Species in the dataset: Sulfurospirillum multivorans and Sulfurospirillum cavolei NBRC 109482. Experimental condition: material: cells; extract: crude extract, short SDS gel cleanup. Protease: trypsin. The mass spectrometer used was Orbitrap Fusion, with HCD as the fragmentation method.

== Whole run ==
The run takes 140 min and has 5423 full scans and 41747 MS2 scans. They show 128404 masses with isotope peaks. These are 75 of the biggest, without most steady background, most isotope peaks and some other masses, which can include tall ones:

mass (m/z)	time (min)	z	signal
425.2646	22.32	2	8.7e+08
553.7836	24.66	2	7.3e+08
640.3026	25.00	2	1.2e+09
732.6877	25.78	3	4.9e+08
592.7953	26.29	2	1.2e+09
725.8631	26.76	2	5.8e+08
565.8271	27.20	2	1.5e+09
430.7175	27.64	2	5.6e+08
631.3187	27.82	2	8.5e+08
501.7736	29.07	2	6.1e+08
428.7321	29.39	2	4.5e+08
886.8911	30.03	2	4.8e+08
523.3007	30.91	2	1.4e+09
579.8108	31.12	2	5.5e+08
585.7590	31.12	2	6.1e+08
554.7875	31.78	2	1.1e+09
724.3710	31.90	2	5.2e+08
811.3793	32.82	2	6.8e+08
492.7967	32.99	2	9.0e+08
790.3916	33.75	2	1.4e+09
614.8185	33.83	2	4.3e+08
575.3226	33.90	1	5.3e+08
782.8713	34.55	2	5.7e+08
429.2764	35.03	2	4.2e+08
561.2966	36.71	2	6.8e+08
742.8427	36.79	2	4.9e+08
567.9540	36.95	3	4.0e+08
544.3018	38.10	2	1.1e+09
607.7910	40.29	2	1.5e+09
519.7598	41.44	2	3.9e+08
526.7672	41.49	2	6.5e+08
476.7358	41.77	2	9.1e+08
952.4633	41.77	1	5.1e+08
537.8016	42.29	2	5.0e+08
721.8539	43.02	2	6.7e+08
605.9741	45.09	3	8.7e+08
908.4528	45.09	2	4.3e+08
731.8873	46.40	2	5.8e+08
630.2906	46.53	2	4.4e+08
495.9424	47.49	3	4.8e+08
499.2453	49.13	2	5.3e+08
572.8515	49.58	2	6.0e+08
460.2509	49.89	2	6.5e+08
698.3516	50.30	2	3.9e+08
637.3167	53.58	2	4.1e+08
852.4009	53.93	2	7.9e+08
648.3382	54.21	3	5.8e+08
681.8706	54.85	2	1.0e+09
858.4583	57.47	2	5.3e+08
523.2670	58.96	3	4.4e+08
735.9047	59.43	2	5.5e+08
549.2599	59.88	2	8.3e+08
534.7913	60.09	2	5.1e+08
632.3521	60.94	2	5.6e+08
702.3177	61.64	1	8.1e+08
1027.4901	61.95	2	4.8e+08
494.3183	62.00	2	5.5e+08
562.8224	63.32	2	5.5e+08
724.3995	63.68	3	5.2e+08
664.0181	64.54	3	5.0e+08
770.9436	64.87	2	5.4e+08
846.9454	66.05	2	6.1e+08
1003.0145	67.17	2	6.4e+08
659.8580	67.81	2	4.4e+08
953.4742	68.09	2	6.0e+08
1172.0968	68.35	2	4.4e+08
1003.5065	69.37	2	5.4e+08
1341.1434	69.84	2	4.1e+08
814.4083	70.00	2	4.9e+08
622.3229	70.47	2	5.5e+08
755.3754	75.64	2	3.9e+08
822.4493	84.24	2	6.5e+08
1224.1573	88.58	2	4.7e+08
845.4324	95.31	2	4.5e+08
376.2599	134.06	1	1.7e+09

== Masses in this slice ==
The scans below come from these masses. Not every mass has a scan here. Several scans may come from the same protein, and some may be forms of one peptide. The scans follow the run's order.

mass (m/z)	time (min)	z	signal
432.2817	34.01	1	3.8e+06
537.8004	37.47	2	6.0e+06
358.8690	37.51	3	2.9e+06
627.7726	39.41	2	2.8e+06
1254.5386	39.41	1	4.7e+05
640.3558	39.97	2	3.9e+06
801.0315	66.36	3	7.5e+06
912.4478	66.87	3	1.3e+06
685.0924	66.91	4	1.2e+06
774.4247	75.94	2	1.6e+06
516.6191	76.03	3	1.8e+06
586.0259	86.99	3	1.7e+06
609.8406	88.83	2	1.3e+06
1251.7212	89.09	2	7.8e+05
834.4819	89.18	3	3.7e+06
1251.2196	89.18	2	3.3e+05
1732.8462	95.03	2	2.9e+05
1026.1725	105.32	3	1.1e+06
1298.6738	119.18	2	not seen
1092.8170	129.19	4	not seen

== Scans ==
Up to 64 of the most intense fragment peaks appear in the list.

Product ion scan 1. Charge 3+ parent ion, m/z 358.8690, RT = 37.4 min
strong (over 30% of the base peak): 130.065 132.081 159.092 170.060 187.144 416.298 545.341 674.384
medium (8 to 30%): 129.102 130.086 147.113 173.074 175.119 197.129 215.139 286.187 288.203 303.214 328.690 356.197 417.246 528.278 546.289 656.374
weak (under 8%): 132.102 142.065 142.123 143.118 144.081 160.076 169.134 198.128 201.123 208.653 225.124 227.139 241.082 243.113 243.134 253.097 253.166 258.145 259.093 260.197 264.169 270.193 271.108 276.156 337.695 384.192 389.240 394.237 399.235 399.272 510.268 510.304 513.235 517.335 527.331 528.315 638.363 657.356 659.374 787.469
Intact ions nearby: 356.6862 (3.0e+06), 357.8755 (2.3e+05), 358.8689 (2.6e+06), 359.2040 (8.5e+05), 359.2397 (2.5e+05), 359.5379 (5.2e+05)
Best candidate: WTLEEIRK
Chance of being right: 99%
From: DNA replication regulator (SMUL_1958, A0AA86APG1)
Identified fragments: {"147.11": "y1", "303.21": "y2", "416.30": "y3", "208.65": "y3 2+", "545.34": "y4", "674.38": "y5", "337.70": "y5 2+", "787.47": "y6", "394.24": "y6 2+", "129.10": "y1-H2O", "130.09": "y1-NH3", "286.19": "y2-NH3", "399.27": "y3-NH3", "527.33": "y4-H2O", "528.32": "y4-NH3", "264.17": "y4-H2O 2+", "656.37": "y5-H2O", "657.36": "y5-NH3", "328.69": "y5-H2O 2+", "399.24": "internal-EIR", "528.28": "internal-EEIR", "159.09": "W immonium"}

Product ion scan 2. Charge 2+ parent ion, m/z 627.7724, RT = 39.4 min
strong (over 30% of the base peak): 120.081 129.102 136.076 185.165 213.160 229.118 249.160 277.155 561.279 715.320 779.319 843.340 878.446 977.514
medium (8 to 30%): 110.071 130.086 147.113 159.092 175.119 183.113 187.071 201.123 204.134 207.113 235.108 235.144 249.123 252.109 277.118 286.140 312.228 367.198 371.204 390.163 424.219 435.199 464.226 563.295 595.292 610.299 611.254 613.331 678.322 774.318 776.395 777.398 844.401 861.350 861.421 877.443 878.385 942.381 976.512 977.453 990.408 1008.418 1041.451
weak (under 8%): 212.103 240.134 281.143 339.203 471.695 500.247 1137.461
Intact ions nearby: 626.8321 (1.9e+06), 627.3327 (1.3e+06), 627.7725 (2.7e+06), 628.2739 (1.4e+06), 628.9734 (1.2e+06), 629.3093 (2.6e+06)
Best candidate: NHSQSGYSFEV
Chance of being right: 99%
From: Two-component response regulator (SMUL_0502, A0AA86AKZ6)
Identified fragments: {"252.11": "b2", "611.25": "b6", "774.32": "b7", "861.35": "b8", "1008.42": "b9", "1137.46": "b10", "229.12": "y2-H2O", "843.34": "b8-H2O", "990.41": "b9-H2O", "110.07": "H immonium", "120.08": "F immonium", "136.08": "Y immonium"}

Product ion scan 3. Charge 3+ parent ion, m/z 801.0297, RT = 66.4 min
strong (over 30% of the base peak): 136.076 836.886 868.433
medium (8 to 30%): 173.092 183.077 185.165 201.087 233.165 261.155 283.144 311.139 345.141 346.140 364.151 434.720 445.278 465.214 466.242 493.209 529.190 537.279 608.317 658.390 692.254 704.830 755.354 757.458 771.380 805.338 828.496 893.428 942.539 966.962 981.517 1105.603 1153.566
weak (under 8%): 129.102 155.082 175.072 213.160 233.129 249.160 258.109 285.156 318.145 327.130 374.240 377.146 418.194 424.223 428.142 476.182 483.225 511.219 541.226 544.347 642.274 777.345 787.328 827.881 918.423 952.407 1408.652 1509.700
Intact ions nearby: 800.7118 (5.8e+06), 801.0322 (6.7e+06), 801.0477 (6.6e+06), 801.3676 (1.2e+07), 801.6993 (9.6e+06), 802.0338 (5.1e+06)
Best candidate: no peptide assigned
A peptide near this m/z would explain some peaks: SSTSMSADGPM(ox)NLYNAVNVAINK, charge 3, m/z 800.71; its peaks: b2 175.07, y2 261.16, y3 374.24, y4 445.28, y5 544.35, y6 658.39, y7 757.46, y8 828.50, y9 942.54, y10 1105.60

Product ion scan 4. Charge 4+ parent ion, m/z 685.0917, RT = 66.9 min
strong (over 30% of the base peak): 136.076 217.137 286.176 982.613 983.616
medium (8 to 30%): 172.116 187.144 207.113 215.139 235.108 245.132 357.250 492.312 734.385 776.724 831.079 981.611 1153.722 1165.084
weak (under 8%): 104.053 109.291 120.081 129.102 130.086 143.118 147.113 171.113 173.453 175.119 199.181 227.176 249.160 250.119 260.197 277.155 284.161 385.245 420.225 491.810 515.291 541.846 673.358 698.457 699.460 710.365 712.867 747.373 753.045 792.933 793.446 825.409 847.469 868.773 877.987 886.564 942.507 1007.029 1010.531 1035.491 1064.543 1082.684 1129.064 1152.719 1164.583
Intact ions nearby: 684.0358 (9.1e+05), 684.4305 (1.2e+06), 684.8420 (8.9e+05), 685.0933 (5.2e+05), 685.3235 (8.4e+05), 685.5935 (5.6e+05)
Best candidate: MLYAEDEEGIRKPMANTLSYYLK with an M+2 precursor
Chance of being right: 99%
From: Two-component response regulator (SMUL_0502, A0AA86AKZ6)
Identified fragments: {"147.11": "y1", "260.20": "y2", "673.36": "y5", "792.93": "y13 2+", "877.99": "y15 2+", "942.51": "y16 2+", "1007.03": "y17 2+", "1064.54": "y18 2+", "1129.06": "y19 2+", "753.05": "y19 3+", "1164.58": "y20 2+", "776.72": "y20 3+", "831.08": "y21 3+", "868.77": "y22 3+", "245.13": "b2", "129.10": "y1-H2O", "130.09": "y1-NH3", "217.14": "a2", "104.05": "M immonium", "136.08": "Y immonium", "1165.08": "y20 2+ isotope"}

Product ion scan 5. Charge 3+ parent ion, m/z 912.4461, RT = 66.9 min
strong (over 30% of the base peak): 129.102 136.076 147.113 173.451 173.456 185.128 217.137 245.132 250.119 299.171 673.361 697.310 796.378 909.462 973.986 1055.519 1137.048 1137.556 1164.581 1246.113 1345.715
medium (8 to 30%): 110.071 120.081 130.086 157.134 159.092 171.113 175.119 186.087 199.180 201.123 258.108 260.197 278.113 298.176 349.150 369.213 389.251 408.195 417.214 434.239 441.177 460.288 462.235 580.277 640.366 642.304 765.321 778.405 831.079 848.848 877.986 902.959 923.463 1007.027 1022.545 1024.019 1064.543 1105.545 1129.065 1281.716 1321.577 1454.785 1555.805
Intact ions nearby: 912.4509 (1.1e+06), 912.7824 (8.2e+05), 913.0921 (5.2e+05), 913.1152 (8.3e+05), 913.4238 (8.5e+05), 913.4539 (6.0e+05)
Best candidate: MLYAEDEEGIRKPMANTLSYYLK
Chance of being right: 90%
From: Two-component response regulator (SMUL_0502, A0AA86AKZ6)
Identified fragments: {"147.11": "y1", "260.20": "y2", "673.36": "y5", "877.99": "y15 2+", "1007.03": "y17 2+", "1064.54": "y18 2+", "1129.07": "y19 2+", "1164.58": "y20 2+", "1246.11": "y21 2+", "831.08": "y21 3+", "245.13": "b2", "408.20": "b3", "129.10": "y1-H2O", "130.09": "y1-NH3", "217.14": "a2", "136.08": "Y immonium"}
Looks chimeric with: LANYYYTGWQEPASEIQM(ox)LANKK, charge 3, m/z 912.11; its peaks: b2 185.13, b3 299.17, y3 389.25, y4 460.29, b4 462.24, y12 1345.72

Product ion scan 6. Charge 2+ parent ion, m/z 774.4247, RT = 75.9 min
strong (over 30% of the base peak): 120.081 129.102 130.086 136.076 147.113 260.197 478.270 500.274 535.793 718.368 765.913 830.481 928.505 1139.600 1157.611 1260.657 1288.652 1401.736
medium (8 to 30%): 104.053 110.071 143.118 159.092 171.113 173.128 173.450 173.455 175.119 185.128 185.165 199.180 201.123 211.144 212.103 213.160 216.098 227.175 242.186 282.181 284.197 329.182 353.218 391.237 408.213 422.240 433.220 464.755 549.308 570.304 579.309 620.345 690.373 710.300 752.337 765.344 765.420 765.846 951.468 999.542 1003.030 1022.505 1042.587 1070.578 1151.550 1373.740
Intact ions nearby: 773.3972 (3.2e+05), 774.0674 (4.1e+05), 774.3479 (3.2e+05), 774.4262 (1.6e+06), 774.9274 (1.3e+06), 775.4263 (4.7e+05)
Best candidate: RFEWVPLAASMLK
Chance of being right: 99%
From: DNA replication regulator (SMUL_1958, A0AA86APG1)
Identified fragments: {"147.11": "y1", "260.20": "y2", "391.24": "y3", "478.27": "y4", "549.31": "y5", "620.35": "y6", "830.48": "y8", "433.22": "b3", "718.37": "b5", "408.21": "b6 2+", "928.51": "b7", "464.76": "b7 2+", "999.54": "b8", "500.27": "b8 2+", "1070.58": "b9", "535.79": "b9 2+", "1157.61": "b10", "579.31": "b10 2+", "1288.65": "b11", "1401.74": "b12", "129.10": "y1-H2O", "130.09": "y1-NH3", "242.19": "y2-H2O", "1373.74": "y12-H2O", "1139.60": "b10-H2O", "570.30": "b10-H2O 2+", "690.37": "a5", "1042.59": "a9", "1260.66": "a11", "765.42": "parent-H2O 2+", "765.91": "parent-NH3 2+", "185.13": "internal-LA", "211.14": "internal-PL", "282.18": "internal-PLA", "353.22": "internal-PLAA", "104.05": "M immonium", "120.08": "F immonium", "159.09": "W immonium"}

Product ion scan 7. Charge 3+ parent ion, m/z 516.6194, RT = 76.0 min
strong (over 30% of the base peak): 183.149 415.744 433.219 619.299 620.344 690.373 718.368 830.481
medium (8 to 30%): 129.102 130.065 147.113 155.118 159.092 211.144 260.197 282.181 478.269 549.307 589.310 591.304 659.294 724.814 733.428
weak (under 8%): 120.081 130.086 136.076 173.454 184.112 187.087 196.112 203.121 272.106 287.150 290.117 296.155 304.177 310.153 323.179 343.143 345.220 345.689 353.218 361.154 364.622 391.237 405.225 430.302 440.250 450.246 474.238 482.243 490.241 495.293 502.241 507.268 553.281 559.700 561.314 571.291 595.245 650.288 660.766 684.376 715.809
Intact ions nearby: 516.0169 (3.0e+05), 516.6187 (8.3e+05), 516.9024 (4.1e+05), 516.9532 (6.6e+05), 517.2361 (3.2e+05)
Same neutral mass as scan 6, in a different charge state and at about the same time. Recurring here: scan 6's b5, y1, y2, y3, y4, y5, y6 and y8.
Best candidate: RFEWVPLAASMLK
Chance of being right: 99%
From: DNA replication regulator (SMUL_1958, A0AA86APG1)
Identified fragments: {"147.11": "y1", "260.20": "y2", "391.24": "y3", "478.27": "y4", "549.31": "y5", "620.34": "y6", "733.43": "y7", "830.48": "y8", "415.74": "y8 2+", "304.18": "b2", "433.22": "b3", "619.30": "b4", "310.15": "b4 2+", "718.37": "b5", "129.10": "y1-H2O", "130.09": "y1-NH3", "287.15": "b2-NH3", "405.23": "a3", "591.30": "a4", "690.37": "a5", "183.15": "internal-PL-CO", "211.14": "internal-PL", "272.11": "internal-ASM-H2O", "282.18": "internal-PLA", "290.12": "internal-ASM", "353.22": "internal-PLAA", "361.15": "internal-AASM", "440.25": "internal-PLAAS", "571.29": "internal-PLAASM", "120.08": "F immonium", "159.09": "W immonium"}

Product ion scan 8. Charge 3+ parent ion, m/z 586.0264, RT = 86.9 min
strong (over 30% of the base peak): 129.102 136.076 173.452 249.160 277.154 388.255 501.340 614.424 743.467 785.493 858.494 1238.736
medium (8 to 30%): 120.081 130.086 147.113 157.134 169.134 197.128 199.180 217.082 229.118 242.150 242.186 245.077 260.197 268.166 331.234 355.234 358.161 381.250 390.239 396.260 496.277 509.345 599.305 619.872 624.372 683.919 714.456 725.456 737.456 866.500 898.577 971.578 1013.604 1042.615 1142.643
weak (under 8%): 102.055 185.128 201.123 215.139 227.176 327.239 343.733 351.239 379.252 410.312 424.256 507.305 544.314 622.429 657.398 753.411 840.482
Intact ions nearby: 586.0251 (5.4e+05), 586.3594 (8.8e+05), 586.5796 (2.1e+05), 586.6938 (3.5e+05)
Best candidate: YLIKPVALDELLGALK
Chance of being right: 99%
From: Two-component response regulator (SMUL_0502, A0AA86AKZ6)
Identified fragments: {"147.11": "y1", "260.20": "y2", "331.23": "y3", "388.26": "y4", "501.34": "y5", "614.42": "y6", "743.47": "y7", "858.49": "y8", "971.58": "y9", "1042.62": "y10", "1238.74": "y12", "619.87": "y12 2+", "683.92": "y13 2+", "277.15": "b2", "390.24": "b3", "714.46": "b6", "785.49": "b7", "898.58": "b8", "1013.60": "b9", "507.31": "b9 2+", "1142.64": "b10", "129.10": "y1-H2O", "130.09": "y1-NH3", "242.19": "y2-H2O", "725.46": "y7-H2O", "840.48": "y8-H2O", "249.16": "a2", "157.13": "internal-AL-CO", "169.13": "internal-PV-CO", "185.13": "internal-AL", "197.13": "internal-PV", "199.18": "internal-LI-CO", "201.12": "internal-LD-CO", "217.08": "internal-DE-CO", "227.18": "internal-LI", "229.12": "internal-LD", "242.15": "internal-LGA", "245.08": "internal-DE", "268.17": "internal-PVA", "355.23": "internal-LLGA", "358.16": "internal-LDE", "381.25": "internal-PVAL", "396.26": "internal-KPVA", "496.28": "internal-PVALD", "102.06": "E immonium", "136.08": "Y immonium"}

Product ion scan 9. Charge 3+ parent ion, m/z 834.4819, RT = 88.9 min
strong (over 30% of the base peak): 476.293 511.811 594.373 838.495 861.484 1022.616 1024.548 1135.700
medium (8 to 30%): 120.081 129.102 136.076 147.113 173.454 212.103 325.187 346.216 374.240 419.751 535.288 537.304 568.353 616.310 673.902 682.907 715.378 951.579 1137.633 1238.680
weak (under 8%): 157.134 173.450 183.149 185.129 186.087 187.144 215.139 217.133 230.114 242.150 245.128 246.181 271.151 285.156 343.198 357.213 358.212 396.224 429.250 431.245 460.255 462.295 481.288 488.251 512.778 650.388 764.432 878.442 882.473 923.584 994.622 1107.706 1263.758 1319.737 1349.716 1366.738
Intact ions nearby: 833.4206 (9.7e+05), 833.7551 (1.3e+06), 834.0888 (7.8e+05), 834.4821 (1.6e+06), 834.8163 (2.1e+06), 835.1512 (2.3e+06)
Best candidate: NRPILPFIALQTLYPNLYQVK
Chance of being right: 90%
Runners-up: NRPLLPFIALQTLYPNLYQVK (confidence 5%)
I/L variants: identical fragment masses.
From: DNA replication regulator (SMUL_1958, A0AA86APG1)
Identified fragments under the best match: {"147.11": "y1", "246.18": "y2", "374.24": "y3", "537.30": "y4", "650.39": "y5", "764.43": "y6", "861.48": "y7", "431.25": "y7 2+", "1024.55": "y8", "512.78": "y8 2+", "1137.63": "y9", "1238.68": "y10", "1366.74": "y11", "271.15": "b2", "481.29": "b4", "594.37": "b5", "346.22": "b6 2+", "838.50": "b7", "419.75": "b7 2+", "951.58": "b8", "476.29": "b8 2+", "1022.62": "b9", "511.81": "b9 2+", "1135.70": "b10", "568.35": "b10 2+", "1263.76": "b11", "682.91": "b12 2+", "129.10": "y1-H2O", "357.21": "y3-NH3", "1349.72": "y11-NH3", "673.90": "b12-H2O 2+", "923.58": "a8", "994.62": "a9", "1107.71": "a10", "157.13": "internal-IA-CO", "185.13": "internal-IA", "187.14": "internal-TL-CO", "212.10": "internal-PN", "215.14": "internal-TL", "217.13": "internal-PF-CO", "230.11": "internal-QT", "242.15": "internal-LQ", "245.13": "internal-PF", "325.19": "internal-PNL", "343.20": "internal-LQT", "358.21": "internal-LPF", "429.25": "internal-PFIA", "488.25": "internal-LYPN", "616.31": "internal-PNLYQ", "715.38": "internal-PNLYQV", "120.08": "F immonium", "136.08": "Y immonium"}

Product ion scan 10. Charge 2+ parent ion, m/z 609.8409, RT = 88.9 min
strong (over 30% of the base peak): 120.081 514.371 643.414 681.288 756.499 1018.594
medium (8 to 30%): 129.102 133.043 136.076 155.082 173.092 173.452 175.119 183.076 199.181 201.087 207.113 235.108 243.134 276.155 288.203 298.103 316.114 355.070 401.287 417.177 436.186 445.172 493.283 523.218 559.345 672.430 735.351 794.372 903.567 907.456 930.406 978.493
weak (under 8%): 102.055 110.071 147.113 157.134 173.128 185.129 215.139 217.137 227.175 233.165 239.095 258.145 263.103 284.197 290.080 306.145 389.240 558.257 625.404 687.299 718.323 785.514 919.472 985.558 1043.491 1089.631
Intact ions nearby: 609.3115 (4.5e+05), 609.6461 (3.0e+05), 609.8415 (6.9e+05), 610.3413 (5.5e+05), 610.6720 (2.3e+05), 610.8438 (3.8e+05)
Best candidate: EADFLELLLR
Chance of being right: 99%
From: Two-component response regulator (SMUL_0502, A0AA86AKZ6)
Identified fragments: {"175.12": "y1", "288.20": "y2", "401.29": "y3", "514.37": "y4", "643.41": "y5", "756.50": "y6", "903.57": "y7", "1018.59": "y8", "1089.63": "y9", "201.09": "b2", "316.11": "b3", "625.40": "y5-H2O", "183.08": "b2-H2O", "298.10": "b3-H2O", "445.17": "b4-H2O", "558.26": "b5-H2O", "687.30": "b6-H2O", "102.06": "a1", "173.09": "a2", "199.18": "internal-LL-CO", "215.14": "internal-LE-CO", "227.18": "internal-LL", "235.11": "internal-DF-CO", "243.13": "internal-LE", "263.10": "internal-DF", "120.08": "F immonium"}

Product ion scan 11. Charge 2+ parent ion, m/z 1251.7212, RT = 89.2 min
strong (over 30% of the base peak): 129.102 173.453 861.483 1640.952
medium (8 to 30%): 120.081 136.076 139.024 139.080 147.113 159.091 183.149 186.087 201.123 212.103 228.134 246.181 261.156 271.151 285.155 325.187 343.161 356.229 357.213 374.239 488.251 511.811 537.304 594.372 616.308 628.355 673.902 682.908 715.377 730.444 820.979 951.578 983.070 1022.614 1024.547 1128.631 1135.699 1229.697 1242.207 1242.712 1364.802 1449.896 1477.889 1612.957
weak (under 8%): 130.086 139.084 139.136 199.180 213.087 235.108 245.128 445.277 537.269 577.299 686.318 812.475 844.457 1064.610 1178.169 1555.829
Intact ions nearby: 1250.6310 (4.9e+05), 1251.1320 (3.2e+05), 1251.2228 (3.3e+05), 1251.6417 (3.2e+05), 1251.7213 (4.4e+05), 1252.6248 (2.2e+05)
Best candidate: NRPLLPFIALQTLYPNLYQVK with an M+1 precursor
Chance of being right: 50%
Runners-up: NRPILPFIALQTLYPNLYQVK with an M+1 precursor (confidence 50%)
I/L variants: identical fragment masses.
From: DNA replication regulator (SMUL_1958, A0AA86APG1)
Identified fragments under the best match: {"147.11": "y1", "246.18": "y2", "374.24": "y3", "537.30": "y4", "861.48": "y7", "1024.55": "y8", "271.15": "b2", "594.37": "b5", "951.58": "b8", "1022.61": "b9", "1135.70": "b10", "1364.80": "b12", "682.91": "b12 2+", "1477.89": "b13", "1640.95": "b14", "820.98": "b14 2+", "983.07": "b17 2+", "1064.61": "b18 2+", "1128.63": "b19 2+", "1178.17": "b20 2+", "129.10": "y1-H2O", "130.09": "y1-NH3", "356.23": "y3-H2O", "357.21": "y3-NH3", "844.46": "y7-NH3", "673.90": "b12-H2O 2+", "730.44": "b13-H2O 2+", "1449.90": "a13", "1612.96": "a14", "1242.21": "parent-H2O 2+", "1242.71": "parent-NH3 2+", "212.10": "internal-PN", "228.13": "internal-NL", "245.13": "internal-PF", "325.19": "internal-PNL", "488.25": "internal-LYPN", "616.31": "internal-PNLYQ", "715.38": "internal-PNLYQV", "120.08": "F immonium", "136.08": "Y immonium"}

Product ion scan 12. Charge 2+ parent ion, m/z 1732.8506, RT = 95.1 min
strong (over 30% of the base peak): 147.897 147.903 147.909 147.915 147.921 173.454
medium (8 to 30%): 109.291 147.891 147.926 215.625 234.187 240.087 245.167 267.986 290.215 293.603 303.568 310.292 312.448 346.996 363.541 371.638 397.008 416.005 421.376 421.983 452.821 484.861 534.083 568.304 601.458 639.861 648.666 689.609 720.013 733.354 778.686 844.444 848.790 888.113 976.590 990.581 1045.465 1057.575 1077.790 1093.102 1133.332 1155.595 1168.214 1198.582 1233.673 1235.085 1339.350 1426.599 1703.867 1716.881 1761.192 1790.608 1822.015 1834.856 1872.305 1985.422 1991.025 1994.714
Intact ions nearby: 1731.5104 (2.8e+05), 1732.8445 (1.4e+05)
Best candidate: no confident match

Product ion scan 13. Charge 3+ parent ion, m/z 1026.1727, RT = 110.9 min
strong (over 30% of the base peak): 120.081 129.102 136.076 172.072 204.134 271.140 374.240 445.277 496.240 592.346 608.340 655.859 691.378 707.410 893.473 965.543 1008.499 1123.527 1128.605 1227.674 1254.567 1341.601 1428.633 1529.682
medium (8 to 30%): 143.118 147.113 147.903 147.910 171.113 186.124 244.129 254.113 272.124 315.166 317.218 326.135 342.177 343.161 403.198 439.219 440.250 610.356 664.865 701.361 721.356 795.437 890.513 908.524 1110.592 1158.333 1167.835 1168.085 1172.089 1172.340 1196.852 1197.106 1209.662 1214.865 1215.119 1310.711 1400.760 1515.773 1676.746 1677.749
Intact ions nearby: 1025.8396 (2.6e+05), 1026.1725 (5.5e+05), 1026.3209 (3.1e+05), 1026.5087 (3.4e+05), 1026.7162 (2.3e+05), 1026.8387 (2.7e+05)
Best candidate: ATGPLGLGQLGYVTAFTSSMDDGEVYAGLGK with an M+1 precursor
Chance of being right: 90%
From: Porin (SMUL_3013, A0AA86DZD5)
Identified fragments: {"147.11": "y1", "204.13": "y2", "317.22": "y3", "374.24": "y4", "445.28": "y5", "608.34": "y6", "707.41": "y7", "893.47": "y9", "1008.50": "y10", "1123.53": "y11", "1254.57": "y12", "1341.60": "y13", "1428.63": "y14", "1529.68": "y15", "1676.75": "y16", "440.25": "b5", "610.36": "b7", "795.44": "b9", "908.52": "b10", "965.54": "b11", "1128.61": "b12", "1227.67": "b13", "129.10": "y1-H2O", "186.12": "y2-H2O", "496.24": "y10-NH3 2+", "592.35": "b7-H2O", "890.51": "b10-H2O", "1110.59": "b12-H2O", "1209.66": "b13-H2O", "1310.71": "b14-H2O", "143.12": "internal-LG-CO", "171.11": "internal-LG", "120.08": "F immonium", "136.08": "Y immonium", "1677.75": "y16 isotope"}

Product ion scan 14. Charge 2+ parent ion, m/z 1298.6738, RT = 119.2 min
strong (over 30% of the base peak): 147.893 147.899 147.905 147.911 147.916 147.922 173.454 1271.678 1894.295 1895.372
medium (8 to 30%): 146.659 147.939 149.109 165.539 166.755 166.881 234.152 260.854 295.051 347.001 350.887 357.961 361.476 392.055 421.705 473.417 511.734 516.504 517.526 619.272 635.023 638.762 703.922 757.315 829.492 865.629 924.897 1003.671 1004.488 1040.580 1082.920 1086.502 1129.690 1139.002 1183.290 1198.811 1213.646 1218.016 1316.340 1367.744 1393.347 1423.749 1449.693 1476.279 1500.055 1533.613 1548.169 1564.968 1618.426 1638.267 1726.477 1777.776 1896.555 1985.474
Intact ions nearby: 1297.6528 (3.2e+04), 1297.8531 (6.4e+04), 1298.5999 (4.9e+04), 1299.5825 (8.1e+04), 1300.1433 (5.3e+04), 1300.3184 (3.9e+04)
Best candidate: none found

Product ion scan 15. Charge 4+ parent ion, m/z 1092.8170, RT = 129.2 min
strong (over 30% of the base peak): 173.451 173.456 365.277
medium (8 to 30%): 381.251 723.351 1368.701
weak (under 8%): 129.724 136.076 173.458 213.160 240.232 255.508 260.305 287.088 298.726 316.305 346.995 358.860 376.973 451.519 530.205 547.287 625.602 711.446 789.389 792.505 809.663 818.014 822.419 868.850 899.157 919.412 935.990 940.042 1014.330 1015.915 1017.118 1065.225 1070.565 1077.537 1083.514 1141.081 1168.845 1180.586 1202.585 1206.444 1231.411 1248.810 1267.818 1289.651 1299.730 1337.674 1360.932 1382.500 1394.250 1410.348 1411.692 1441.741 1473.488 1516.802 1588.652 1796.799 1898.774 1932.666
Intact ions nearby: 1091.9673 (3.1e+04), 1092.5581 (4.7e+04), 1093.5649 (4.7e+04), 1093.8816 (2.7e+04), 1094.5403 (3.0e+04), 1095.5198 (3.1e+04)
Best candidate: unknown

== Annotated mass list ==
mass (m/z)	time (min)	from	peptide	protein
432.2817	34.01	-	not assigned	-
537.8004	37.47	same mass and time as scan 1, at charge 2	WTLEEIRK	DNA replication regulator (A0AA86APG1)
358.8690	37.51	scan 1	WTLEEIRK	DNA replication regulator (A0AA86APG1)
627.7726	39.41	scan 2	NHSQSGYSFEV	Two-component response regulator (A0AA86AKZ6)
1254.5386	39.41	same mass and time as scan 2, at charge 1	NHSQSGYSFEV	Two-component response regulator (A0AA86AKZ6)
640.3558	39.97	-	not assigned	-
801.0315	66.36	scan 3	not assigned	-
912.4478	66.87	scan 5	MLYAEDEEGIRKPMANTLSYYLK	Two-component response regulator (A0AA86AKZ6)
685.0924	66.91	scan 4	MLYAEDEEGIRKPMANTLSYYLK with an M+2 precursor	Two-component response regulator (A0AA86AKZ6)
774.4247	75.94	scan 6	RFEWVPLAASMLK	DNA replication regulator (A0AA86APG1)
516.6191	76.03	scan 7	RFEWVPLAASMLK	DNA replication regulator (A0AA86APG1)
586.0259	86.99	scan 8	YLIKPVALDELLGALK	Two-component response regulator (A0AA86AKZ6)
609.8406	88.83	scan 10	EADFLELLLR	Two-component response regulator (A0AA86AKZ6)
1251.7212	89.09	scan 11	NRPLLPFIALQTLYPNLYQVK with an M+1 precursor (I or L uncertain)	DNA replication regulator (A0AA86APG1)
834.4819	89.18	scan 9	NRPILPFIALQTLYPNLYQVK	DNA replication regulator (A0AA86APG1)
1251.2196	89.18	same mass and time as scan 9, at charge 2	NRPILPFIALQTLYPNLYQVK	DNA replication regulator (A0AA86APG1)
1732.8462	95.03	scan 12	not assigned	-
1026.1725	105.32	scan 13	ATGPLGLGQLGYVTAFTSSMDDGEVYAGLGK with an M+1 precursor	Porin (A0AA86DZD5)
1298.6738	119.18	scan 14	not assigned	-
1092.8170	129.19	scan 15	not assigned	-

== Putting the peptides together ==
- Scans 1, 6, 7, 9 and 11: 4 peptides of DNA replication regulator (SMUL_1958, A0AA86APG1). These scans cover residues 7-14, 26-38 and 71-91 of its 183 residues.
- Scans 2, 4, 5, 8 and 10: 4 peptides of Two-component response regulator (SMUL_0502, A0AA86AKZ6). These scans cover residues 13-35, 108-123, 165-174 and 218-228 of its 228 residues.